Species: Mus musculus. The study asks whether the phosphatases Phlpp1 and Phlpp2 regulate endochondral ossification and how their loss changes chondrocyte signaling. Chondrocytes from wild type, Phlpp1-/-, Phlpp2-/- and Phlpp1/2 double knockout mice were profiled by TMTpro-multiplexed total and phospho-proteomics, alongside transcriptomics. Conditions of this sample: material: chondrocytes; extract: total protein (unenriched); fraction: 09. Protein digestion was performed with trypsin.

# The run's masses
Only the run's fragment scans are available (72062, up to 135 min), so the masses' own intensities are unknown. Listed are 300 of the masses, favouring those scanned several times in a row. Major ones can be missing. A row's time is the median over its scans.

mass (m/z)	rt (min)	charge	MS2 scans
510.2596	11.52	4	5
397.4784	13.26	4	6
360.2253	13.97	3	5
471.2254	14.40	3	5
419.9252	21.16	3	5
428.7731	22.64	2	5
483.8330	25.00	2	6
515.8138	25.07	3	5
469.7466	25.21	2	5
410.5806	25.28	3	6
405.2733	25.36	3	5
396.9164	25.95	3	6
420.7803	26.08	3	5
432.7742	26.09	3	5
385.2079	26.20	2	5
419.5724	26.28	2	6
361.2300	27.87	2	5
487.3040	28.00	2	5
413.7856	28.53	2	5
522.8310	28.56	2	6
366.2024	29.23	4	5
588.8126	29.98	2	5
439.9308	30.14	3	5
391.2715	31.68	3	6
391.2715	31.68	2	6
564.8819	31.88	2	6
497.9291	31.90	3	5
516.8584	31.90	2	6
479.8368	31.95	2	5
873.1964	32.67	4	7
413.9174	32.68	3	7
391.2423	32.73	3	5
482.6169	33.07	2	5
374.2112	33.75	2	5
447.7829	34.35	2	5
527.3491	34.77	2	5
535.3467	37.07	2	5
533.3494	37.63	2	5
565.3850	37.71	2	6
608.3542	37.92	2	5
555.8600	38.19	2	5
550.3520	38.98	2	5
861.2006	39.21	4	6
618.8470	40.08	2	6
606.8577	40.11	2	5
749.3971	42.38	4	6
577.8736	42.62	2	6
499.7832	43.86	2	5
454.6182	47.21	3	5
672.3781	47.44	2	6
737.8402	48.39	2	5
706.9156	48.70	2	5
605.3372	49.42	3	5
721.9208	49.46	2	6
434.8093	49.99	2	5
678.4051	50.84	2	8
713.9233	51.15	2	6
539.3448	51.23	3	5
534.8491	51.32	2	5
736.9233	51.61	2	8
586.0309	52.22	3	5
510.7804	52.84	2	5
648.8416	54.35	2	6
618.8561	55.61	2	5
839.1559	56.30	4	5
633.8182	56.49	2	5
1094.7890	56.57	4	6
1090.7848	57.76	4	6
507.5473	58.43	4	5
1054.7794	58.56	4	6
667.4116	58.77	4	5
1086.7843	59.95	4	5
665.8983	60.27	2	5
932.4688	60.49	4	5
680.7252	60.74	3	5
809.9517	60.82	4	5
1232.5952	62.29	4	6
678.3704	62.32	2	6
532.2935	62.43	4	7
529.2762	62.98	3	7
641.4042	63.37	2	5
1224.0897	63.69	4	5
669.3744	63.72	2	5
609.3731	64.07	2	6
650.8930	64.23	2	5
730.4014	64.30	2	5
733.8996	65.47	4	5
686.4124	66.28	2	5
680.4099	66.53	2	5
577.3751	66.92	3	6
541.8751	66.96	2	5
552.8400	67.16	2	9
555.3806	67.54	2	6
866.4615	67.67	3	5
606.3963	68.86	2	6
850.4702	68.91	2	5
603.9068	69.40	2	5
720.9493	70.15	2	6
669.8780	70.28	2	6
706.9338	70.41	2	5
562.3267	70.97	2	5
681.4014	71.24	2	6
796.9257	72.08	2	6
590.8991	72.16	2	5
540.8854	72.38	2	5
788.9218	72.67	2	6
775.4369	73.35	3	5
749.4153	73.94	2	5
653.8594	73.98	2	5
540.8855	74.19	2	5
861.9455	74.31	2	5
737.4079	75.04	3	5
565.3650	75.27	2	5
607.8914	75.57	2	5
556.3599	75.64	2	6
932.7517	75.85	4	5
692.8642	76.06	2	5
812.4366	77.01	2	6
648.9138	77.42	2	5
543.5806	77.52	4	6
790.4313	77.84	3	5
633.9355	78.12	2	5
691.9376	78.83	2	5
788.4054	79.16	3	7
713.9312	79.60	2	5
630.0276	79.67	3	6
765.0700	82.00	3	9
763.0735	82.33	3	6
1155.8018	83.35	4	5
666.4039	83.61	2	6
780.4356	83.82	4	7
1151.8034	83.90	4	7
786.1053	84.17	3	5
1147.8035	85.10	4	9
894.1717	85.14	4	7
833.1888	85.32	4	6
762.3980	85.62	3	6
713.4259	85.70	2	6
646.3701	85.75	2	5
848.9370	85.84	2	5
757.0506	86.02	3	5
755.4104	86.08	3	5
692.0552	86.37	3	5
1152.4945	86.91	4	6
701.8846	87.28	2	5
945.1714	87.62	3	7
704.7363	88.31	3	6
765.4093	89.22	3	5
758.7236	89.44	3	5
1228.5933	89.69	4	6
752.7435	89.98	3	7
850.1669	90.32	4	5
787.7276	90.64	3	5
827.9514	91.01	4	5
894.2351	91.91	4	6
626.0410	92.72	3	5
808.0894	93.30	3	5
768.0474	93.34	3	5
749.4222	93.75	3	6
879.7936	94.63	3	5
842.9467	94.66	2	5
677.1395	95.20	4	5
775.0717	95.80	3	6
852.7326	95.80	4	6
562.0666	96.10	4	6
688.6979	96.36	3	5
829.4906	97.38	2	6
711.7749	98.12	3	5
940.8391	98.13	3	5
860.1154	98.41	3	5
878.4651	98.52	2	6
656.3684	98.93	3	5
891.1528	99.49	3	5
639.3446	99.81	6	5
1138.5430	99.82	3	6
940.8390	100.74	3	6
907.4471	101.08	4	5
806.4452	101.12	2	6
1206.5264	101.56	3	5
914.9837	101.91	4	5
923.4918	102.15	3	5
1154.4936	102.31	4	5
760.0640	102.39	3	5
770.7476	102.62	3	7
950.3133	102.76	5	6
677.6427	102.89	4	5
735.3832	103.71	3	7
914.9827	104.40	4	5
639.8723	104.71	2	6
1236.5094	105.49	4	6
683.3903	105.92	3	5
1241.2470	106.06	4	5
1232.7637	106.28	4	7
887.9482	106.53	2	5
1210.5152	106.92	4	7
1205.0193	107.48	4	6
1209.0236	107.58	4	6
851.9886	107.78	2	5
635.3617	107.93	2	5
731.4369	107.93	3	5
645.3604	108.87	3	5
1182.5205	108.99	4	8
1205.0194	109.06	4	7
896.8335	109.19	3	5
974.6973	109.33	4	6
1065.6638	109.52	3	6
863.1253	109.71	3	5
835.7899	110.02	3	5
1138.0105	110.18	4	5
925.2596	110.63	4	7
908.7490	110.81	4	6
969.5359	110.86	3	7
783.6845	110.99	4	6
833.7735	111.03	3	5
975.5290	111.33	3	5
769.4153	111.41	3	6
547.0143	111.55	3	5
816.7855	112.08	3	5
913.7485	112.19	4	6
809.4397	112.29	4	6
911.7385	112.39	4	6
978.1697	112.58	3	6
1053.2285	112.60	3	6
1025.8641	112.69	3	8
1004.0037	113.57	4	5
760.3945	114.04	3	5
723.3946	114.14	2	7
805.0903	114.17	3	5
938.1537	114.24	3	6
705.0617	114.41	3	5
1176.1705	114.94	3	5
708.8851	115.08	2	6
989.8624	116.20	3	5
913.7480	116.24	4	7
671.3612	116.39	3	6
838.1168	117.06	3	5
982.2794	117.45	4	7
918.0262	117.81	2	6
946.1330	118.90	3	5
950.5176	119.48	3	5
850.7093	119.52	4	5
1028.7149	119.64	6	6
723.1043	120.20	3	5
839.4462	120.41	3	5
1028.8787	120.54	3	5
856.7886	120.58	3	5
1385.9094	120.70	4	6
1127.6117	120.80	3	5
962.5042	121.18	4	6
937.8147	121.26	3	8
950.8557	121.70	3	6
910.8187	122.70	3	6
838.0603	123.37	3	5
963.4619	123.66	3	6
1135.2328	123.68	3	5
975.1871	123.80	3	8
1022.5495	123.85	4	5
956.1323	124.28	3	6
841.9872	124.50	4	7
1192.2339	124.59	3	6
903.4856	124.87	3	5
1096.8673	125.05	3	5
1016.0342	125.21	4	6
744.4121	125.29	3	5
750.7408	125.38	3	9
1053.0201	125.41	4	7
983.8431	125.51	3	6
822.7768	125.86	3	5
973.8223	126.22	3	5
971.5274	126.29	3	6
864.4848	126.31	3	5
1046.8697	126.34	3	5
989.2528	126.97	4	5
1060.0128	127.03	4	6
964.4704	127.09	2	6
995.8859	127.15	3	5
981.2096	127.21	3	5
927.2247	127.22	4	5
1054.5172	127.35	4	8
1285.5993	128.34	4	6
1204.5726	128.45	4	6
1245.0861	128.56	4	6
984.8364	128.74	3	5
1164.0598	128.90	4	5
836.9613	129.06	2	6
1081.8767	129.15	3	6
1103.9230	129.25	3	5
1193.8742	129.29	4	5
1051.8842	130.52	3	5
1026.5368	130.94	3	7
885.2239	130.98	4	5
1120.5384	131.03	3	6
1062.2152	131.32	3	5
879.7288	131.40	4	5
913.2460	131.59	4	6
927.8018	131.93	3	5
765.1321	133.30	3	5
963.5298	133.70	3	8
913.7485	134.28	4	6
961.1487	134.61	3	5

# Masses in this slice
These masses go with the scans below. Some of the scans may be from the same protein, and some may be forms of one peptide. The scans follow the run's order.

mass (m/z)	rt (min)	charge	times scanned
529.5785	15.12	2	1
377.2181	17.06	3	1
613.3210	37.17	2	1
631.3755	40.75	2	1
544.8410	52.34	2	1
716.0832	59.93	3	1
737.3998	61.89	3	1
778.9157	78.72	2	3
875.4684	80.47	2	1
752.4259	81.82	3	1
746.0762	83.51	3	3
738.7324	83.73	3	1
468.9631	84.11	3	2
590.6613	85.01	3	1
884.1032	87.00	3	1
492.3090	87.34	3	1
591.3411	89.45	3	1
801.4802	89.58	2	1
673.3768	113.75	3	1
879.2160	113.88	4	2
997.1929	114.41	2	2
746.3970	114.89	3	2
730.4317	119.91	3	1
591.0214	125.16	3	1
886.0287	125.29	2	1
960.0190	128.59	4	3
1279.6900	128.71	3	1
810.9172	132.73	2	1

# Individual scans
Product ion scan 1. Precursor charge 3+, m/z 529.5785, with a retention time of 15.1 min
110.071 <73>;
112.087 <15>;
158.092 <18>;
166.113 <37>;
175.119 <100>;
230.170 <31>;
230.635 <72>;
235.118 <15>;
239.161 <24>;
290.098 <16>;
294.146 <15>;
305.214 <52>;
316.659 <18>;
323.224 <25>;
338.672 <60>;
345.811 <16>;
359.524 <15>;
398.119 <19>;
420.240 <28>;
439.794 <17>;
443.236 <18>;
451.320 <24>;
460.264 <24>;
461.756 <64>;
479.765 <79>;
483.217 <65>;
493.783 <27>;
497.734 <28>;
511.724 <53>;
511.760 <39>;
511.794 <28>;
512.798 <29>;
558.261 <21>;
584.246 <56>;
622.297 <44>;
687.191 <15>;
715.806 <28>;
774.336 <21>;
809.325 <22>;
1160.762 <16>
Peak labels:
y1+: 175.119
y2++: 166.113
y3+: 460.264
y3++: 230.635
y5++: 338.672
y8++: 483.217
y10++: 584.246
b1+: 420.240
b3+: 622.297
y1-NH3+: 158.092
y3-NH3+: 443.236
y4-NH3+: 558.261
y6-NH3+: 774.336
internal SDS: 290.098
imm R-NH3: 112.087
whole tag: 305.214
Sequence: [TMTpro]-DSDSSDTDERR
Probability correct: 0.99

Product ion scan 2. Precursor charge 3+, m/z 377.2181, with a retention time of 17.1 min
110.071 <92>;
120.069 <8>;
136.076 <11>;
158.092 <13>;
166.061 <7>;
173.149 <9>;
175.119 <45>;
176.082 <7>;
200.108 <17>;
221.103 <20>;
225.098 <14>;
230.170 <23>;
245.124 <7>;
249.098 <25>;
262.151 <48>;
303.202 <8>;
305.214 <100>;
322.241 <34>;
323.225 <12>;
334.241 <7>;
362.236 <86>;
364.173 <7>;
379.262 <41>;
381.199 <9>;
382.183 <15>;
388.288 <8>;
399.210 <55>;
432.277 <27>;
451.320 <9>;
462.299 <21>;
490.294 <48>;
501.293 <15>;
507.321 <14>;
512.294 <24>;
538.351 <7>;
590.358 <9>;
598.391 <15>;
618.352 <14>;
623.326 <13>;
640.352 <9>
Peak labels:
y1+: 175.119
y2+: 262.151
y3+: 399.210
y3++: 200.108
y4+: 512.294
y5+: 640.352
b1+: 362.236
b2+: 490.294
b3+: 618.352
y1-NH3+: 158.092
y2-NH3+: 245.124
y3-H2O+: 381.199
y3-NH3+: 382.183
y5-NH3+: 623.326
a1+: 334.241
a2+: 462.299
a3+: 590.358
internal HS: 225.098
imm H: 110.071
whole tag: 305.214
Sequence: [TMTpro]-GQQLHSR
Probability correct: 0.99

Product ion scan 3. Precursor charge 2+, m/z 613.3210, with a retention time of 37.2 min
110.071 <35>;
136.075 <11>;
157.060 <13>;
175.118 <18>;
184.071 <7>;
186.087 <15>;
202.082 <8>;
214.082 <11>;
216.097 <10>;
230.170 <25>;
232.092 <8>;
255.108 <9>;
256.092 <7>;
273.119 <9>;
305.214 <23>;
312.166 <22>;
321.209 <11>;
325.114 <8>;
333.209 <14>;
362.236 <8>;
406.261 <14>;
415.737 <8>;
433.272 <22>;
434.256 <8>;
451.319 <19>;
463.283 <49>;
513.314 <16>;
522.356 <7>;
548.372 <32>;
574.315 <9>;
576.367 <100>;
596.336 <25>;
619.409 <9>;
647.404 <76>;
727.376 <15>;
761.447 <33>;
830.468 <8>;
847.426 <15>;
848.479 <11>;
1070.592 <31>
Peak labels:
b1+: 406.261
b2+: 463.283
b3+: 576.367
b4+: 647.404
b5+: 761.447
b6+: 848.479
y3-H2O+: 232.092
b6-H2O+: 830.468
a3+: 548.372
a4+: 619.409
internal NS-H2O: 184.071
internal AN: 186.087
internal NS: 202.082
internal SQ: 216.097
internal ANS-H2O: 255.108
internal ANS: 273.119
whole tag: 305.214
Sequence: [TMTpro]-TGLANSQGSS
Probability correct: 0.98

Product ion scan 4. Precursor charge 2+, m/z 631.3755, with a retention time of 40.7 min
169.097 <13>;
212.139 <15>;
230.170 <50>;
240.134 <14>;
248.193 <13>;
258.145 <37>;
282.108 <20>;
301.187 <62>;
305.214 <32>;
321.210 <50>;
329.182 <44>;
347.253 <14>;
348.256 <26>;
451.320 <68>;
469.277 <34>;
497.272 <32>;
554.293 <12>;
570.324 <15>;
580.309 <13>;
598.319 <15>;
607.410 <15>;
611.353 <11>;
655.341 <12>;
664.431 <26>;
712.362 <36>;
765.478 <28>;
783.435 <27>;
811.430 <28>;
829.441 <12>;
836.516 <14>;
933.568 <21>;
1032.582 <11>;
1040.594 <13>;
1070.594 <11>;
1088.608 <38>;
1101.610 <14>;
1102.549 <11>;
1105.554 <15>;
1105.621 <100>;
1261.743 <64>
Peak labels:
y1+: 451.320
y4+: 765.478
b4+: 497.272
b6+: 712.362
b7+: 811.430
a4+: 469.277
a7+: 783.435
parent+: 1261.743
whole tag: 305.214
Sequence: [Acetyl]-QNVINTVK[TMTpro]
Probability correct: 0.75
Could also be: [Acetyl]-QNVITNVK[TMTpro] (confidence 0.15)
The peaks leave doubt about the order of one residue pair.

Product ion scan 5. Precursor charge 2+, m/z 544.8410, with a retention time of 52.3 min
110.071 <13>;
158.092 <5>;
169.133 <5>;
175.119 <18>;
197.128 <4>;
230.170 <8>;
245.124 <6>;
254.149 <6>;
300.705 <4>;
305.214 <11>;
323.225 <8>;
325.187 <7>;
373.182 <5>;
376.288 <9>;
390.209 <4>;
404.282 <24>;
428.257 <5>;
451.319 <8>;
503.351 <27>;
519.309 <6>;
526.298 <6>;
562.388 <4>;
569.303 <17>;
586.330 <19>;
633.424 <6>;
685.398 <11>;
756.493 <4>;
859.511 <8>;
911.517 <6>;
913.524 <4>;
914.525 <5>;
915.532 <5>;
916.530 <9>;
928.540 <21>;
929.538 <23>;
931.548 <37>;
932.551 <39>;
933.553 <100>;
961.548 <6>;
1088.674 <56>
Peak labels:
y1+: 175.119
y4+: 390.209
y6+: 586.330
y7+: 685.398
b1+: 404.282
b2+: 503.351
b5+: 756.493
y1-NH3+: 158.092
y2-NH3+: 245.124
y4-NH3+: 373.182
y6-NH3+: 569.303
a1+: 376.288
parent+: 1088.674
internal PVG: 254.149
internal PVGA: 325.187
whole tag: 305.214
Sequence: [TMTpro]-VVPVGASR
Probability correct: 0.99

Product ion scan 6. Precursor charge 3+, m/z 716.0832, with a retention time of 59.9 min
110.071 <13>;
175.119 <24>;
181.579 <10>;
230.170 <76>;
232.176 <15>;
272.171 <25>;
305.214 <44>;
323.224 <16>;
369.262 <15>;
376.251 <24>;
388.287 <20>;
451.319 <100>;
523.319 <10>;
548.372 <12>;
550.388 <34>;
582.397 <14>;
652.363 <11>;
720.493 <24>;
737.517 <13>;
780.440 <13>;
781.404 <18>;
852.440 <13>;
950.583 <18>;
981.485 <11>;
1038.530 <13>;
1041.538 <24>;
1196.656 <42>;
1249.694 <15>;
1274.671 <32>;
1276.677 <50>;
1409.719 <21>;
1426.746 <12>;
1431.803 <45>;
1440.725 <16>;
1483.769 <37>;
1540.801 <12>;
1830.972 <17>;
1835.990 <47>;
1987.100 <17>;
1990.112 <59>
Peak labels:
y1+: 451.319
y2+: 550.388
y4+: 720.493
y6+: 950.583
y9+: 1249.694
y10+: 1409.719
b1+: 737.517
b1++: 369.262
b5+: 1196.656
b7+: 1426.746
b8+: 1483.769
whole tag: 305.214
Sequence: [TMTpro]-K[TMTpro]C[Carbamidomethyl]PSDTEGLVK[TMTpro]
Probability correct: 0.99

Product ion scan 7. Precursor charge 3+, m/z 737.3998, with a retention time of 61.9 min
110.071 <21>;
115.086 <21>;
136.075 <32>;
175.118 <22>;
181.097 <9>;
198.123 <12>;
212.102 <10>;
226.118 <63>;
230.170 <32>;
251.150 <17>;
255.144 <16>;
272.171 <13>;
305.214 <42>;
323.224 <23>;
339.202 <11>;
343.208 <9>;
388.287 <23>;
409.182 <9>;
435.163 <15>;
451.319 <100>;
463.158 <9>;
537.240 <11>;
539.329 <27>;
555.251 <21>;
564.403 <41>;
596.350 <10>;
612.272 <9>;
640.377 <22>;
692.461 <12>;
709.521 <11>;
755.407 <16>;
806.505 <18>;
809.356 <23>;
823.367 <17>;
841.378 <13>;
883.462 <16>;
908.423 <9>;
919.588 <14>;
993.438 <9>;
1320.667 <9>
Peak labels:
y1+: 451.319
y2+: 564.403
y3+: 692.461
y4+: 806.505
y5+: 919.588
b8+: 555.251
b9+: 612.272
b11+: 841.378
b3-H2O+: 212.102
b8-H2O+: 537.240
b11-H2O+: 823.367
internal AGP: 226.118
internal PQL: 339.202
whole tag: 305.214
Sequence: ASAGPGGGGTQPQPQLNQLK[TMTpro]
Probability correct: 0.90

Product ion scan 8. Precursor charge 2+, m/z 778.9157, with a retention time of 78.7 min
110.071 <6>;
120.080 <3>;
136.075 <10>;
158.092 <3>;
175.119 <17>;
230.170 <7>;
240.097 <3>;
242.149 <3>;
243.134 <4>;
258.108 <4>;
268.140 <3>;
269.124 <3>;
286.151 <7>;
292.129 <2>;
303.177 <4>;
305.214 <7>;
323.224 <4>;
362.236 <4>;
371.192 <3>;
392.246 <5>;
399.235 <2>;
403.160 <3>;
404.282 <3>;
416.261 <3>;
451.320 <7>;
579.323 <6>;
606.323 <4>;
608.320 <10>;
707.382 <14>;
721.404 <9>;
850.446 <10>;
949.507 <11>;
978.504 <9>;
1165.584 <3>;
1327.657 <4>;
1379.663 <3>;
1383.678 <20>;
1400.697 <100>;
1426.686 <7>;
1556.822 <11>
Peak labels:
y1+: 175.119
y2+: 303.177
y3+: 416.261
y4+: 579.323
y5+: 707.382
y7+: 949.507
y9+: 1165.584
b1+: 392.246
b3+: 608.320
b4+: 721.404
b5+: 850.446
b6+: 978.504
y1-NH3+: 158.092
y2-NH3+: 286.151
y3-NH3+: 399.235
parent+: 1556.822
internal LEQ: 371.192
imm Y: 136.075
whole tag: 305.214
Sequence: [TMTpro]-SSELEQYLQR
Probability correct: 0.99

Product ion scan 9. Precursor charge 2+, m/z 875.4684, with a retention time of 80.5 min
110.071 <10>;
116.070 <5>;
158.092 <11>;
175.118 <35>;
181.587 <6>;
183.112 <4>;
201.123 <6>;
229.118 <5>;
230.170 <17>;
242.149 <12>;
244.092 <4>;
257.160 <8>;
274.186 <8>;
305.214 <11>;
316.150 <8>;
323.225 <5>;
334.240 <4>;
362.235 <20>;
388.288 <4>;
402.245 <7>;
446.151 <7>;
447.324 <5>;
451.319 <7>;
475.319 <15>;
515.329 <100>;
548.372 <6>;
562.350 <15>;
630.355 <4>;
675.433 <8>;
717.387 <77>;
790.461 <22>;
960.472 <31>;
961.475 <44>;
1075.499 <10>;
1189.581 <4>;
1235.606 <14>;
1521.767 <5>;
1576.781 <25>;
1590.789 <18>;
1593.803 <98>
Peak labels:
y1+: 175.118
y2+: 274.186
y3+: 402.245
y4+: 515.329
y5+: 630.355
y6+: 717.387
y9+: 960.472
y10+: 1075.499
b1+: 362.235
b2+: 475.319
b3+: 562.350
b4+: 675.433
b5+: 790.461
b10+: 1235.606
y1-NH3+: 158.092
y2-NH3+: 257.160
a1+: 334.240
a2+: 447.324
internal LS-H2O: 183.112
internal LS: 201.123
internal LD: 229.118
internal LQ: 242.149
internal DAG: 244.092
internal SLD: 316.150
whole tag: 305.214
Sequence: [TMTpro]-GLSLDAGDSDLQVR
Probability correct: 0.99

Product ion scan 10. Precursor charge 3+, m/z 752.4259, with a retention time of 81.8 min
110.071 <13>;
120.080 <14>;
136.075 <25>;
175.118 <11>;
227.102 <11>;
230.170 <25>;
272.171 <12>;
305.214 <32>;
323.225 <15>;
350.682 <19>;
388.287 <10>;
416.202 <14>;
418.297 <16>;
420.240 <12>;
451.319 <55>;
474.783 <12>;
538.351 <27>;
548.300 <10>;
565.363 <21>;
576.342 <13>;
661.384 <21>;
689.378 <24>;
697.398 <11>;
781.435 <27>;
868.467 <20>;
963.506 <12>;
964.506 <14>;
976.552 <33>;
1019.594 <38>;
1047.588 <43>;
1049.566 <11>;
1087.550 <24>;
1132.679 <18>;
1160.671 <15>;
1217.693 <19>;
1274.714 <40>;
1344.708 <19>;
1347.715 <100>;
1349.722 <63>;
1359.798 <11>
Peak labels:
y1+: 451.319
y2+: 538.351
y5+: 781.435
y6+: 868.467
y9++: 548.300
b2+: 576.342
b6+: 976.552
b7+: 1047.588
b8+: 1160.671
b9+: 1217.693
b10+: 1274.714
a7+: 1019.594
a8+: 1132.679
imm F: 120.080
whole tag: 305.214
Sequence: [TMTpro]-RDVPGFAIGGLSGGESK[TMTpro]
Probability correct: 0.99

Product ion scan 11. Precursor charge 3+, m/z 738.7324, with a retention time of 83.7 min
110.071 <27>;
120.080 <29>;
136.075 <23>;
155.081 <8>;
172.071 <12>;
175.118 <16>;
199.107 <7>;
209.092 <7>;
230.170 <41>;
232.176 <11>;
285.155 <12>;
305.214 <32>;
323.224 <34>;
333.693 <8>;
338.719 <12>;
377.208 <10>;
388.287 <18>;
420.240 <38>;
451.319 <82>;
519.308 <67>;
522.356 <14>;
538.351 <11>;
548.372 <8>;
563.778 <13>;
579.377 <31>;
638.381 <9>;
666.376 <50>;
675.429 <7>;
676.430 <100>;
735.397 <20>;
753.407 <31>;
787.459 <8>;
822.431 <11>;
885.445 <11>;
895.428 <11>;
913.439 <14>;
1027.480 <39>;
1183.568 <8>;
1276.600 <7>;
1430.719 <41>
Peak labels:
y1+: 451.319
y2+: 522.356
y3+: 579.377
y4+: 676.430
y4++: 338.719
b1+: 420.240
b2+: 519.308
b3+: 666.376
b4+: 753.407
b5+: 913.439
b6+: 1027.480
b8+: 1183.568
y5-NH3+: 787.459
b4-H2O+: 735.397
b5-H2O+: 895.428
a3+: 638.381
a5+: 885.445
internal PG: 155.081
internal GN: 172.071
internal GNL: 285.155
imm F: 120.080
whole tag: 305.214
Sequence: [TMTpro]-DVFSC[Carbamidomethyl]NVGNLQPGAK[TMTpro]
Probability correct: 0.99

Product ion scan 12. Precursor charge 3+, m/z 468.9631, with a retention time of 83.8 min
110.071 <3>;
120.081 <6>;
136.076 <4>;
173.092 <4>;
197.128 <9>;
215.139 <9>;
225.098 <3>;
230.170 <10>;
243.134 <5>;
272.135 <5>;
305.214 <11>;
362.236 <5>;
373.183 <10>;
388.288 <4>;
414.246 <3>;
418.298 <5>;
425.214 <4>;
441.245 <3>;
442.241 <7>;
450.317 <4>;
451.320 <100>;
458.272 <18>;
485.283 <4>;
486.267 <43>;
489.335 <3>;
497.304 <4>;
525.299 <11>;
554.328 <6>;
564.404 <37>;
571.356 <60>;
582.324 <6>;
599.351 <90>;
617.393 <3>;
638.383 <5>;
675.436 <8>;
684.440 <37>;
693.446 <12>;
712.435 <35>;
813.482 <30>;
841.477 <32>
Peak labels:
y1+: 451.320
y2+: 564.404
y3+: 693.446
b4+: 486.267
b5+: 599.351
b6+: 712.435
b7+: 841.477
y3-H2O+: 675.436
b5-NH3+: 582.324
a4+: 458.272
a5+: 571.356
a6+: 684.440
a7+: 813.482
internal LE-CO: 215.139
internal LE: 243.134
whole tag: 305.214
Sequence: SRLELLELK[TMTpro]
Probability correct: 0.98

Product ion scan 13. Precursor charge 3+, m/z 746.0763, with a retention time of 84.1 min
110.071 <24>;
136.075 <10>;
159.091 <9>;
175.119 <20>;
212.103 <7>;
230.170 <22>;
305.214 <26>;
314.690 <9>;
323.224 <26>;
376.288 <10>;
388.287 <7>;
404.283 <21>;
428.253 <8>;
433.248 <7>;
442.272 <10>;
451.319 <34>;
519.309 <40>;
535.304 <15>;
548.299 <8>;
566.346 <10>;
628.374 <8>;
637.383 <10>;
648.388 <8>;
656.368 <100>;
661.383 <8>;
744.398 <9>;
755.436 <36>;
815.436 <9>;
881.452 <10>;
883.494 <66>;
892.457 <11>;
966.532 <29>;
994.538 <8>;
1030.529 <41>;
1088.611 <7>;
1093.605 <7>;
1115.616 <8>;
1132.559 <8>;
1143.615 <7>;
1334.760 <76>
Peak labels:
y1+: 451.319
y2+: 566.346
y3+: 637.383
y5+: 881.452
y6+: 994.538
y7+: 1093.605
b1+: 404.283
b2+: 519.309
b3+: 656.368
b4+: 755.436
b5+: 883.494
b6+: 1030.529
b7+: 1143.615
b5-H2O++: 433.248
b6-CH4SO+: 966.532
a1+: 376.288
a3+: 628.374
a7+: 1115.616
imm H: 110.071
whole tag: 305.214
Sequence: [TMTpro]-VDHVQM[Oxidation]IVLDEADK[TMTpro]
Probability correct: 0.99

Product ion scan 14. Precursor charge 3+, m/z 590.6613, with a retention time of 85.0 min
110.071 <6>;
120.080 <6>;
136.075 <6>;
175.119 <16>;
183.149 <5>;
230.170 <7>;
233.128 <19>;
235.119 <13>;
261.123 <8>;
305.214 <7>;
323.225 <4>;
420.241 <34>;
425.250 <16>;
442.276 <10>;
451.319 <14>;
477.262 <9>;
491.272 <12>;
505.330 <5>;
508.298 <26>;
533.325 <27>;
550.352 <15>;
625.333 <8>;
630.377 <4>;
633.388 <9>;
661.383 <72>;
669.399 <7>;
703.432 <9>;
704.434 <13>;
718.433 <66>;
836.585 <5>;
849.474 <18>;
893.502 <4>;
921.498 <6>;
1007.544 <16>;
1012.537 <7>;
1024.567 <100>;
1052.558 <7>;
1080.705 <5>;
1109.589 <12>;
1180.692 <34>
Peak labels:
y1+: 175.119
y4+: 508.298
y6+: 718.433
y7+: 849.474
y8+: 1012.537
y9+: 1109.589
b1+: 420.241
b2+: 533.325
b3+: 661.383
b5+: 921.498
y4-NH3+: 491.272
a2+: 505.330
a3+: 633.388
a5+: 893.502
internal PY-CO: 233.128
internal PH: 235.119
internal PY: 261.123
imm H: 110.071
imm Y: 136.075
whole tag: 305.214
Sequence: [TMTpro]-DLQPYMPLPHVR
Probability correct: 0.99

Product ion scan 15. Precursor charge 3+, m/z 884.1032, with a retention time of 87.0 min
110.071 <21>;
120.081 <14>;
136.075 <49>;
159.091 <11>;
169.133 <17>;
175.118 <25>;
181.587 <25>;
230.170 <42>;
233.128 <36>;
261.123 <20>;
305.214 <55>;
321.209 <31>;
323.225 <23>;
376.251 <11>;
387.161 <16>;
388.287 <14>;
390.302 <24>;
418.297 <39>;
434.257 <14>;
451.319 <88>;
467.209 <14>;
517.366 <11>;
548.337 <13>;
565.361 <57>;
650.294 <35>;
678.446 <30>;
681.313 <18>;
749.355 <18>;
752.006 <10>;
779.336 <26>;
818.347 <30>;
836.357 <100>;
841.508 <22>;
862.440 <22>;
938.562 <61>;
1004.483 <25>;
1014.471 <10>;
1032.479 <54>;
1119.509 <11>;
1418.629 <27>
Peak labels:
y1+: 451.319
y2+: 565.361
y3+: 678.446
y4+: 841.508
y5+: 938.562
b3+: 650.294
b4+: 779.336
b5+: 836.357
b7+: 1032.479
b8+: 1119.509
b11+: 1418.629
y2-NH3+: 548.337
b5-H2O+: 818.347
b7-H2O+: 1014.471
a7+: 1004.483
internal PY-CO: 233.128
internal PY: 261.123
internal SNQG: 387.161
imm Y: 136.075
whole tag: 305.214
Sequence: [TMTpro]-DDDEGPVSNQGYMPYLNK[TMTpro]
Probability correct: 0.99

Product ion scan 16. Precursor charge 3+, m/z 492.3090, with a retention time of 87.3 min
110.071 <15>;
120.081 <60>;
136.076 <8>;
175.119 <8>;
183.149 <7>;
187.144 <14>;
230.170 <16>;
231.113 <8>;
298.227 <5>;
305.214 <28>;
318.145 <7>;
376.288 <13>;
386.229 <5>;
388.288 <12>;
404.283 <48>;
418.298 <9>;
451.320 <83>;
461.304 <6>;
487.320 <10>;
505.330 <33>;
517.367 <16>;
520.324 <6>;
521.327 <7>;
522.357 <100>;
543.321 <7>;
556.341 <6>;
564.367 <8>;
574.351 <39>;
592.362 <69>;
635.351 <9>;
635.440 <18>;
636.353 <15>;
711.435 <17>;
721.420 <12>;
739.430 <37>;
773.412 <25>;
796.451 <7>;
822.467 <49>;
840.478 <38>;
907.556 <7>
Peak labels:
y1+: 451.320
y2+: 522.357
y3+: 635.440
b1+: 404.283
b2+: 505.330
b3+: 592.362
b4+: 739.430
b5+: 840.478
b2-H2O+: 487.320
b3-H2O+: 574.351
b4-H2O+: 721.420
b5-H2O+: 822.467
a1+: 376.288
a3+: 564.367
a4+: 711.435
imm F: 120.081
whole tag: 305.214
Sequence: [TMTpro]-VTSFTLAK[TMTpro]
Probability correct: 0.99

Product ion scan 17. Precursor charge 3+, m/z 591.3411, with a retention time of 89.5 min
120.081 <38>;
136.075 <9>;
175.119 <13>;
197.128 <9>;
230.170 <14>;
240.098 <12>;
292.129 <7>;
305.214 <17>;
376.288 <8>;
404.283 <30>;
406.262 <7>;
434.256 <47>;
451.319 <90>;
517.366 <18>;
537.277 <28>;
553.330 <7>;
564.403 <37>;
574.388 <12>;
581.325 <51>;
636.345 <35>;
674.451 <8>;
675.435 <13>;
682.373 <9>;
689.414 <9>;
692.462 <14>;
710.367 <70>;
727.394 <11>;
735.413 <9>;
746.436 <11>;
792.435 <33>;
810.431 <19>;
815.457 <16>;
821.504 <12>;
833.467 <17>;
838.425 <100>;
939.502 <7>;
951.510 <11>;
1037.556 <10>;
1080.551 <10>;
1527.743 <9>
Peak labels:
y1+: 451.319
y2+: 564.403
y3+: 692.462
y4+: 821.504
b1+: 434.256
b2+: 581.325
b3+: 710.367
b4+: 838.425
b5+: 951.510
b6+: 1080.551
y3-H2O+: 674.451
y3-NH3+: 675.435
a1+: 406.262
a2+: 553.330
a3+: 682.373
a4+: 810.431
imm F: 120.081
whole tag: 305.214
Sequence: [TMTpro]-EFEQIEQLK[TMTpro]
Probability correct: 0.99

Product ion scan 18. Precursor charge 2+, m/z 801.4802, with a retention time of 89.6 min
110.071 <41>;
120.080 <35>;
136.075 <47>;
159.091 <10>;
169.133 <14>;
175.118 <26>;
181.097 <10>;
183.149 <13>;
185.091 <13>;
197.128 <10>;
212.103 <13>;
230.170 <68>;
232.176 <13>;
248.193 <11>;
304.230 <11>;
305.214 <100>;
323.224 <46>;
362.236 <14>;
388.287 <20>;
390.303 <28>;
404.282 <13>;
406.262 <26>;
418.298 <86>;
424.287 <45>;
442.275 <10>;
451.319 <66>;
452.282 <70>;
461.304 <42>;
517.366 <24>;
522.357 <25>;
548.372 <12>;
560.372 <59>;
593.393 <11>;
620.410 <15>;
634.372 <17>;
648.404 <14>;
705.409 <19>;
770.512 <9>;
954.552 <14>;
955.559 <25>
Peak labels:
y1+: 451.319
y2+: 522.357
y3+: 593.393
y6+: 954.552
b1+: 452.282
b3+: 648.404
a1+: 424.287
a3+: 620.410
imm F: 120.080
imm Y: 136.075
whole tag: 305.214
Sequence: [TMTpro]-FPVPTYAAK[TMTpro]
Probability correct: 0.98

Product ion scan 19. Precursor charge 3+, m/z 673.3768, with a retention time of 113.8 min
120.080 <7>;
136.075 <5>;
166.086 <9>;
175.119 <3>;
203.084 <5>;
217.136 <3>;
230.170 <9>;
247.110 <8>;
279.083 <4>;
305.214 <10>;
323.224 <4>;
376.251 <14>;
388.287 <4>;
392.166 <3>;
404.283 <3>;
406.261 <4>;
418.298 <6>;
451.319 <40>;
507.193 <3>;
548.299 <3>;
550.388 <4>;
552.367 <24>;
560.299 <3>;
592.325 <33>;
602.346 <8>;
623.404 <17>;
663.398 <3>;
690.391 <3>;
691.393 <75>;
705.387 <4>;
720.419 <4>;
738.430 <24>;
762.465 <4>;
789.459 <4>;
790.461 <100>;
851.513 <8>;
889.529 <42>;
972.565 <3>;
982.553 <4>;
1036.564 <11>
Peak labels:
y1+: 451.319
y2+: 552.367
y3+: 623.404
y4+: 738.430
y5+: 851.513
y6+: 982.553
b1+: 406.261
b3+: 592.325
b4+: 691.393
b5+: 790.461
b6+: 889.529
b7+: 1036.564
y4-H2O+: 720.419
y10-NH3++: 705.387
b7-CH4SO+: 972.565
a4+: 663.398
a5+: 762.465
internal VM[Oxidation]: 247.110
internal M[Oxidation]M: 279.083
internal M[Oxidation]ML: 392.166
internal M[Oxidation]MLD: 507.193
whole tag: 305.214
Sequence: [TMTpro]-TADVVVM[Oxidation]MLDATK[TMTpro]
Probability correct: 0.99

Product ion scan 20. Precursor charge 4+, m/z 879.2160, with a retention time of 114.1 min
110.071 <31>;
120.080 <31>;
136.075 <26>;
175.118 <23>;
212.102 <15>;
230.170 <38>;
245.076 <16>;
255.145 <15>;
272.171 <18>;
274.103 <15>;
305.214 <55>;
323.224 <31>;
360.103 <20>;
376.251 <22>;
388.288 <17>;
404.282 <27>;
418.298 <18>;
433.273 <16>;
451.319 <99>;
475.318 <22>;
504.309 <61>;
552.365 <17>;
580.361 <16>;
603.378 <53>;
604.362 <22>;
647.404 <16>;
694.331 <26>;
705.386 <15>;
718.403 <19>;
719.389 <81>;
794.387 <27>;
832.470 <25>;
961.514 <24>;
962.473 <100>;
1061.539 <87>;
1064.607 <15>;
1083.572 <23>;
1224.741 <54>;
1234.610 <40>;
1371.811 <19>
Peak labels:
y1+: 451.319
y2+: 580.361
y5+: 1224.741
y6+: 1371.811
b2+: 433.273
b3+: 504.309
b4+: 603.378
b5+: 718.403
b7+: 962.473
b8+: 1061.539
y5-NH3++: 604.362
internal DE: 245.076
internal DED: 360.103
imm F: 120.080
whole tag: 305.214
Sequence: [TMTpro]-GAAVDEDVVTSVADEMTFFPK[TMTpro]DEK[TMTpro] as its M+1 isotope
Probability correct: 0.90

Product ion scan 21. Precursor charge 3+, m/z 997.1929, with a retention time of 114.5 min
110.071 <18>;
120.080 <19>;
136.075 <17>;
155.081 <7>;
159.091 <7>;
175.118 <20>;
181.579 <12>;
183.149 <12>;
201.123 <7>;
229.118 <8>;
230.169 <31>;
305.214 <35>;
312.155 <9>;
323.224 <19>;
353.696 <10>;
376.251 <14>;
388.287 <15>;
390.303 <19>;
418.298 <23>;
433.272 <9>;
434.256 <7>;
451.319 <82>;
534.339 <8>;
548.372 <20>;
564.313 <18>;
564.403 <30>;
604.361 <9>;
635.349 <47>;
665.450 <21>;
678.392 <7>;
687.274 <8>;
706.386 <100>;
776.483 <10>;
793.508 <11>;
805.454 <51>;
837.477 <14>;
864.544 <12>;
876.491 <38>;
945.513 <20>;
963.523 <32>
Peak labels:
y1+: 451.319
y2+: 564.403
y3+: 665.450
y4+: 793.508
y5+: 864.544
b1+: 376.251
b2+: 433.272
b3+: 564.313
b4+: 635.349
b5+: 706.386
b6+: 805.454
b7+: 876.491
b8+: 963.523
y4-NH3+: 776.483
b8-H2O+: 945.513
a5+: 678.392
internal IS: 201.123
internal DL: 229.118
internal PISNC[Carbamidomethyl]D: 687.274
imm F: 120.080
whole tag: 305.214
Sequence: [TMTpro]-AGMAAVASPISNC[Carbamidomethyl]DLESFAQTLK[TMTpro]
Probability correct: 0.99

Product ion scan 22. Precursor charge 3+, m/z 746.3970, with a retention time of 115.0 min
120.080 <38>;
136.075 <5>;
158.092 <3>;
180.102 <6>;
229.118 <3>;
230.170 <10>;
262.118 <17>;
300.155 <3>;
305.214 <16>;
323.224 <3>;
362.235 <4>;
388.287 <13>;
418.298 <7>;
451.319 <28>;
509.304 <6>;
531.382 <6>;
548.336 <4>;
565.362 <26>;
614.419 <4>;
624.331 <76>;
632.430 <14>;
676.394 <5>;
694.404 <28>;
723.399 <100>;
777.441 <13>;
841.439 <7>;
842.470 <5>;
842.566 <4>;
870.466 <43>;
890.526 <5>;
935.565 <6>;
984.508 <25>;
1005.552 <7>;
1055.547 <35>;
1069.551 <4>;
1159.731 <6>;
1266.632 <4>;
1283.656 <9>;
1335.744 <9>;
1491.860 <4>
Peak labels:
y1+: 451.319
y2+: 565.362
y3+: 694.404
y4+: 841.439
y6+: 1069.551
b1+: 362.235
b2+: 509.304
b3+: 624.331
b4+: 723.399
b5+: 870.466
b6+: 984.508
b7+: 1055.547
b9+: 1283.656
y2-NH3+: 548.336
y3-H2O+: 676.394
y4-CH4SO+: 777.441
y5-CH4SO+: 890.526
y6-CH4SO+: 1005.552
b9-NH3+: 1266.632
a5+: 842.470
internal LD: 229.118
internal FN: 262.118
internal ALD: 300.155
imm F: 120.080
whole tag: 305.214
Sequence: [TMTpro]-GFDVFNALDLM[Oxidation]ENK[TMTpro]
Probability correct: 0.99

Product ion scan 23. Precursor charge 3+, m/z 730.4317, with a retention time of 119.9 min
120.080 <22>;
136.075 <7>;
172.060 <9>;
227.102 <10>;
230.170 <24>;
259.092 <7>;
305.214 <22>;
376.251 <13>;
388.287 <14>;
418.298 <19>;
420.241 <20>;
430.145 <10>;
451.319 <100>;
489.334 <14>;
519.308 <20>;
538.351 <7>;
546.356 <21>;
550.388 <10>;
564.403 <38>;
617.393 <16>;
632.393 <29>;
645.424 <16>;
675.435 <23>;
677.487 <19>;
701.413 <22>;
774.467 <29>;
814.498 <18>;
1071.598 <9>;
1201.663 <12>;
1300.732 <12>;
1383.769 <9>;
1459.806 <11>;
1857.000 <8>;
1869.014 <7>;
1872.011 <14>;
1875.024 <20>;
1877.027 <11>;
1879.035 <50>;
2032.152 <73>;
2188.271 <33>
Peak labels:
y1+: 451.319
y2+: 564.403
b1+: 418.298
imm F: 120.080
whole tag: 305.214
Sequence: [TMTpro]-IFLEFERVESAIK[TMTpro]
Probability correct: 0.90

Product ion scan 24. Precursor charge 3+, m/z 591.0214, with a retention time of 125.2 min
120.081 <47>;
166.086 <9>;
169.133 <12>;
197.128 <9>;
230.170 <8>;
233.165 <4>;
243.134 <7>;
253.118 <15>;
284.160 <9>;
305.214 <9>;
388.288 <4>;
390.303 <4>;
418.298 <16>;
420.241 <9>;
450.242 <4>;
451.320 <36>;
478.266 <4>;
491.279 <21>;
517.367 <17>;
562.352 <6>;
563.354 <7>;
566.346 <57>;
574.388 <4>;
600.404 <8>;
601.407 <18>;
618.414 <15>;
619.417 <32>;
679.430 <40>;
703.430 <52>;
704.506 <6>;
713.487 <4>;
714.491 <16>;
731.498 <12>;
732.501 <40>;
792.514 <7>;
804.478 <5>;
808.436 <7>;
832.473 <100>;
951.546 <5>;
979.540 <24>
Peak labels:
y1+: 451.320
y2+: 566.346
y3+: 679.430
y4+: 792.514
b1+: 420.241
b2+: 491.279
b4+: 703.430
b5+: 832.473
b6+: 979.540
a3+: 562.352
a5+: 804.478
a6+: 951.546
internal IE: 243.134
imm F: 120.081
whole tag: 305.214
Sequence: [TMTpro]-DAVIEFLLDK[TMTpro]
Probability correct: 0.99

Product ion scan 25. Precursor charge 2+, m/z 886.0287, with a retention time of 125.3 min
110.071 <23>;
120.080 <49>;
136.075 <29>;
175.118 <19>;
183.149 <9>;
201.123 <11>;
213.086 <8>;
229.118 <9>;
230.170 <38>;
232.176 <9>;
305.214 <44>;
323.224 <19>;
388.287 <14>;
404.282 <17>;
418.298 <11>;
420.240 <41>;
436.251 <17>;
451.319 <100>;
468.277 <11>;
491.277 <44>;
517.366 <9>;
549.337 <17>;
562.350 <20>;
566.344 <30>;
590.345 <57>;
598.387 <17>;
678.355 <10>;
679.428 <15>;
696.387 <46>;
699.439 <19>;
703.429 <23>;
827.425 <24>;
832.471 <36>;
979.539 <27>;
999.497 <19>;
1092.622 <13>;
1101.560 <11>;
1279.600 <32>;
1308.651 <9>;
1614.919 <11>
Same neutral mass as scan 24, at another charge and at about the same time. Shared peaks include that scan's b1+, b2+, b4+, b5+, b6+, y1+, y2+ and y3+.
Peak labels:
y1+: 451.319
y2+: 566.344
y3+: 679.428
b1+: 420.240
b2+: 491.277
b3+: 590.345
b4+: 703.429
b5+: 832.471
b6+: 979.539
b7+: 1092.622
a3+: 562.350
internal LD-CO: 201.123
internal LD: 229.118
imm F: 120.080
whole tag: 305.214
Sequence: [TMTpro]-DAVIEFLLDK[TMTpro]
Probability correct: 0.99

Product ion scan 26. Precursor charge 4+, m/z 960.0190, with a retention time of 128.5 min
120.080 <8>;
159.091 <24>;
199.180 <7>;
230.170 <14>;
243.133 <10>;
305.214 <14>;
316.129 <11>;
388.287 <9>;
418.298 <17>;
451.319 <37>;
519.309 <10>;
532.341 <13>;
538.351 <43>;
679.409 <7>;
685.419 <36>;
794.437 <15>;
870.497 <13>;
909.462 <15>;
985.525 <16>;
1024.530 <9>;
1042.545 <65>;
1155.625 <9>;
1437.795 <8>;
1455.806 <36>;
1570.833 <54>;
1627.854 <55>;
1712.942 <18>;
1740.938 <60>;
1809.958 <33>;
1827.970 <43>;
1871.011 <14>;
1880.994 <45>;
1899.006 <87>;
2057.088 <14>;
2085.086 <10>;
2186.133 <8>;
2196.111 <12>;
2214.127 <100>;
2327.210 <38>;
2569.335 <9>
Peak labels:
y1+: 451.319
y2+: 538.351
y3+: 685.419
y5+: 870.497
y6+: 985.525
y7+: 1042.545
y8+: 1155.625
b1+: 418.298
b2+: 532.341
b3+: 679.409
b4+: 794.437
b5+: 909.462
b7+: 1455.806
b8+: 1570.833
b9+: 1627.854
b10+: 1740.938
b11+: 1827.970
b12+: 1899.006
b13+: 2085.086
b14+: 2214.127
b15+: 2327.210
b17+: 2569.335
y7-H2O+: 1024.530
b7-H2O+: 1437.795
b11-H2O+: 1809.958
b12-H2O+: 1880.994
b14-H2O+: 2196.111
a10+: 1712.942
a12+: 1871.011
a13+: 2057.088
a14+: 2186.133
internal EL: 243.133
internal WE: 316.129
imm F: 120.080
imm W: 159.091
whole tag: 305.214
Sequence: [TMTpro]-INFDDNK[TMTpro]DGLSAWELIELIGN[Deamidated]GQFSK[TMTpro]
Probability correct: 0.99

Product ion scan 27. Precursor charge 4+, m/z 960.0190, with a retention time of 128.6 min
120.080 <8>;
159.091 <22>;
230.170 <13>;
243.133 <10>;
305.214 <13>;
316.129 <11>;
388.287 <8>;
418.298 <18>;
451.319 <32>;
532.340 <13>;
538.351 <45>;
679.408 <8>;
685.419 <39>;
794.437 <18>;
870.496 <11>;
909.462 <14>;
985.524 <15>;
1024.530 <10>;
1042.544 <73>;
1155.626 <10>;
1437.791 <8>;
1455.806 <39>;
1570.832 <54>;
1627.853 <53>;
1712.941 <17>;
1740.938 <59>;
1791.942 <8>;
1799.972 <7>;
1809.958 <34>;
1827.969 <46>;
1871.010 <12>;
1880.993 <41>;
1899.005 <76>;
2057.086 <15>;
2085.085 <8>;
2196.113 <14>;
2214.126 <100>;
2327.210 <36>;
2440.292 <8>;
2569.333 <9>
The same precursor as scan 26 and at about the same time. Shared peaks include scan 26's b17+, y1+, y2+, y3+, y5+, y6+, y7+ and y8+.
Peak labels:
y1+: 451.319
y2+: 538.351
y3+: 685.419
y5+: 870.496
y6+: 985.524
y7+: 1042.544
y8+: 1155.626
b1+: 418.298
b2+: 532.340
b3+: 679.408
b4+: 794.437
b5+: 909.462
b7+: 1455.806
b8+: 1570.832
b9+: 1627.853
b10+: 1740.938
b11+: 1827.969
b12+: 1899.005
b13+: 2085.085
b14+: 2214.126
b15+: 2327.210
b16+: 2440.292
b17+: 2569.333
y7-H2O+: 1024.530
b7-H2O+: 1437.791
b11-H2O+: 1809.958
b12-H2O+: 1880.993
b14-H2O+: 2196.113
a10+: 1712.941
a11+: 1799.972
a12+: 1871.010
a13+: 2057.086
internal EL: 243.133
internal WE: 316.129
imm F: 120.080
imm W: 159.091
whole tag: 305.214
Sequence: [TMTpro]-INFDDNK[TMTpro]DGLSAWELIELIGN[Deamidated]GQFSK[TMTpro]
Probability correct: 0.99

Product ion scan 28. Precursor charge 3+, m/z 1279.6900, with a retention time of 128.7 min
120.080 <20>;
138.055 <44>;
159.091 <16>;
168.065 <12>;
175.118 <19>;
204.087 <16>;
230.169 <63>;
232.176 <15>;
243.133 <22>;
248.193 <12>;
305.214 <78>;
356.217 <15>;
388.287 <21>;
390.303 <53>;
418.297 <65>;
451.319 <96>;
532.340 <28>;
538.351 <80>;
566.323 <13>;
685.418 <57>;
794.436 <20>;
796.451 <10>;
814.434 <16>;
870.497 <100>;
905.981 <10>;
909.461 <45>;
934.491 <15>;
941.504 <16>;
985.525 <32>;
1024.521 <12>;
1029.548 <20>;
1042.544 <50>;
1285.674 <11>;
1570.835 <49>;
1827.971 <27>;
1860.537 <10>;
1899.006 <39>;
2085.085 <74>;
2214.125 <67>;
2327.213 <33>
The same neutral mass as scan 26, at another charge and at about the same time. Recurring here: scan 26's b14+, b15+, y1+, y2+, y3+, y5+, y6+ and y7+.
Peak labels:
y1+: 451.319
y2+: 538.351
y3+: 685.418
y5+: 870.497
y6+: 985.525
y7+: 1042.544
b1+: 418.297
b2+: 532.340
b4+: 794.436
b5+: 909.461
b8+: 1570.835
b9++: 814.434
b11+: 1827.971
b12+: 1899.006
b13+: 2085.085
b14+: 2214.125
b15+: 2327.213
y4-NH3+: 796.451
b11-NH3++: 905.981
a1+: 390.303
internal EL: 243.133
internal ELI: 356.217
imm F: 120.080
imm W: 159.091
whole tag: 305.214
Sequence: [TMTpro]-INFDDNK[TMTpro]DGLSAWELIELIGN[Deamidated]GQFSK[TMTpro]
Probability correct: 0.90

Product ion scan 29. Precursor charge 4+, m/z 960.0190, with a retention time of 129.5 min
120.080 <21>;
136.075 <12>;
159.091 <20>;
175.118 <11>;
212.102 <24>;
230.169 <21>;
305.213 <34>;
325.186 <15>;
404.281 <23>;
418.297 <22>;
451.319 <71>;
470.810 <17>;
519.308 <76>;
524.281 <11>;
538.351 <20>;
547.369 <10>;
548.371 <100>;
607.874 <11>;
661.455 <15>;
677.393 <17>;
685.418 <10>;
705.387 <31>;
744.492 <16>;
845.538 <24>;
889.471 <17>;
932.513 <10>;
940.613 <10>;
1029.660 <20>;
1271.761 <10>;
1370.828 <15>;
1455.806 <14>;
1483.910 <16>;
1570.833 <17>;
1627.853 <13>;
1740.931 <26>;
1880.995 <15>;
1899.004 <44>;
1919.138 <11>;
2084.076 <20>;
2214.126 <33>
Same precursor as scan 26. The peaks in common include that scan's b8+, b9+, b10+, b12+, b14+, y1+, y2+ and y3+.
Peak labels:
y1+: 451.319
y2+: 538.351
y3+: 685.418
b1+: 418.297
b7+: 1455.806
b8+: 1570.833
b9+: 1627.853
b10+: 1740.931
b12+: 1899.004
b14+: 2214.126
b12-H2O+: 1880.995
imm F: 120.080
imm W: 159.091
whole tag: 305.213
Sequence: [TMTpro]-INFDDNK[TMTpro]DGLSAWELIELIGN[Deamidated]GQFSK[TMTpro]
Probability correct: 0.80
Could also be: [TMTpro]-INFDDNK[TMTpro]DGLSAWELIELIGNGQ[Deamidated]FSK[TMTpro] (confidence 0.05)

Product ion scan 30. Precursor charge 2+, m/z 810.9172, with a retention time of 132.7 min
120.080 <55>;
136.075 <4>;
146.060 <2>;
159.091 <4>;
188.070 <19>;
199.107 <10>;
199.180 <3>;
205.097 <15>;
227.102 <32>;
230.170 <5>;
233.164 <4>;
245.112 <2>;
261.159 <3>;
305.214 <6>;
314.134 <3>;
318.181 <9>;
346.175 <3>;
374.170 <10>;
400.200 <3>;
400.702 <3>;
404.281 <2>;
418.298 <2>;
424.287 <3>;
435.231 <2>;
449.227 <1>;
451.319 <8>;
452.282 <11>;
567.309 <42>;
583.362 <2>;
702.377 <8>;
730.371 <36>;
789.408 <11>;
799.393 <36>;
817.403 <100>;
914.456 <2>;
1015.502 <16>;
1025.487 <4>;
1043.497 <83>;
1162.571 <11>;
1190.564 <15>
Peak labels:
y1+: 205.097
y2+: 318.181
b1+: 452.282
b2+: 567.309
b3+: 730.371
b4+: 817.403
b5+: 914.456
b6+: 1043.497
b7+: 1190.564
b4-H2O+: 799.393
b6-H2O+: 1025.487
a1+: 424.287
a3+: 702.377
a4+: 789.408
a6+: 1015.502
a7+: 1162.571
internal PE-CO: 199.107
internal PE: 227.102
internal FL-CO: 233.164
internal FL: 261.159
internal SPE: 314.134
internal PEF: 374.170
imm F: 120.080
imm Y: 136.075
imm W: 159.091
whole tag: 305.214
Sequence: [TMTpro]-FDYSPEFLLW
Probability correct: 0.99

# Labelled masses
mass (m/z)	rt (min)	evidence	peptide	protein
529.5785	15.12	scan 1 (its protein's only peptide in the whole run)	[TMTpro]-DSDSSDTDERR	Usp20 (rests on one peptide)
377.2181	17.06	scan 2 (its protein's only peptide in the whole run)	[TMTpro]-GQQLHSR	Mfap3 (rests on one peptide)
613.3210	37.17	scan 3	[TMTpro]-TGLANSQGSS	Lemd3
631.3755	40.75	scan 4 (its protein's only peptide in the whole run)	[Acetyl]-QNVINTVK[TMTpro] (uncertain)	Atg3, if the peptide is right (rests on one peptide)
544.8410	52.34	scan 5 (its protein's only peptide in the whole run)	[TMTpro]-VVPVGASR	Ppan (rests on one peptide)
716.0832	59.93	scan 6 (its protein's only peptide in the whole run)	[TMTpro]-K[TMTpro]C[Carbamidomethyl]PSDTEGLVK[TMTpro]	Mpzl1 (rests on one peptide)
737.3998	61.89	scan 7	ASAGPGGGGTQPQPQLNQLK[TMTpro]	Ddx6
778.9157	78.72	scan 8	[TMTpro]-SSELEQYLQR	Swap70
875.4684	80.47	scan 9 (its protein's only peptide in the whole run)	[TMTpro]-GLSLDAGDSDLQVR	Chst14 (rests on one peptide)
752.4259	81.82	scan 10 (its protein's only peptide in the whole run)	[TMTpro]-RDVPGFAIGGLSGGESK[TMTpro]	Qtrt1 (rests on one peptide)
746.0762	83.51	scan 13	[TMTpro]-VDHVQM[Oxidation]IVLDEADK[TMTpro]	Ddx6
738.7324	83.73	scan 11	[TMTpro]-DVFSC[Carbamidomethyl]NVGNLQPGAK[TMTpro]	Vwa5a
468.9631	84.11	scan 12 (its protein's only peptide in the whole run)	SRLELLELK[TMTpro]	Sh3d21 (rests on one peptide)
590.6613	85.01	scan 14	[TMTpro]-DLQPYMPLPHVR	Lemd3
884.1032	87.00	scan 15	[TMTpro]-DDDEGPVSNQGYMPYLNK[TMTpro]	Swap70
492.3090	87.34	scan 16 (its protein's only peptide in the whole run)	[TMTpro]-VTSFTLAK[TMTpro]	Plbd2 (rests on one peptide)
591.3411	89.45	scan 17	[TMTpro]-EFEQIEQLK[TMTpro]	Emb
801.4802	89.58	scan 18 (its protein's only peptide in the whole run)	[TMTpro]-FPVPTYAAK[TMTpro]	Adam9 (rests on one peptide)
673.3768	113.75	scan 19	[TMTpro]-TADVVVM[Oxidation]MLDATK[TMTpro]	Drg2
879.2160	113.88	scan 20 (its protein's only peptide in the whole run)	[TMTpro]-GAAVDEDVVTSVADEMTFFPK[TMTpro]DEK[TMTpro] as its M+1 isotope	Tor1b (rests on one peptide)
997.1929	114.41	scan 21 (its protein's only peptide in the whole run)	[TMTpro]-AGMAAVASPISNC[Carbamidomethyl]DLESFAQTLK[TMTpro]	Slc27a4 (rests on one peptide)
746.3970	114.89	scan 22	[TMTpro]-GFDVFNALDLM[Oxidation]ENK[TMTpro]	Nmt1 (or a close relative)
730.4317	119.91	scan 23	[TMTpro]-IFLEFERVESAIK[TMTpro]	Rbm17
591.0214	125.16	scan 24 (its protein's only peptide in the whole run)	[TMTpro]-DAVIEFLLDK[TMTpro]	Rtf2 (rests on one peptide)
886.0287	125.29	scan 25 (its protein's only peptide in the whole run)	[TMTpro]-DAVIEFLLDK[TMTpro]	Rtf2 (rests on one peptide)
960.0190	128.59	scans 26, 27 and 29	[TMTpro]-INFDDNK[TMTpro]DGLSAWELIELIGN[Deamidated]GQFSK[TMTpro]	Swap70
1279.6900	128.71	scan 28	[TMTpro]-INFDDNK[TMTpro]DGLSAWELIELIGN[Deamidated]GQFSK[TMTpro]	Swap70
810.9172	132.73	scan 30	[TMTpro]-FDYSPEFLLW	Nmt1 (or a close relative)

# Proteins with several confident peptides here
- Scans 3 and 14: 2 peptides of Inner nuclear membrane protein Man1 (Lemd3, Q9WU40). These scans cover residues 699-710 and 912-921 of its 921 residues.
- Scans 7 and 13: 2 peptides of Probable ATP-dependent RNA helicase DDX6 (Ddx6, P54823). These scans cover residues 27-46 and 237-250 of its 483 residues.
- Scans 8, 15, 26, 27, 28 and 29: 3 peptides of Switch-associated protein 70 (Swap70, Q6A028). These scans cover residues 58-75, 164-189 and 409-418 of its 585 residues.
- Scans 22 and 30: 2 peptides of Glycylpeptide N-tetradecanoyltransferase 1 (Nmt1, O70310). These scans cover residues 190-199 and 446-459 of its 496 residues. Each could also come from a close relative.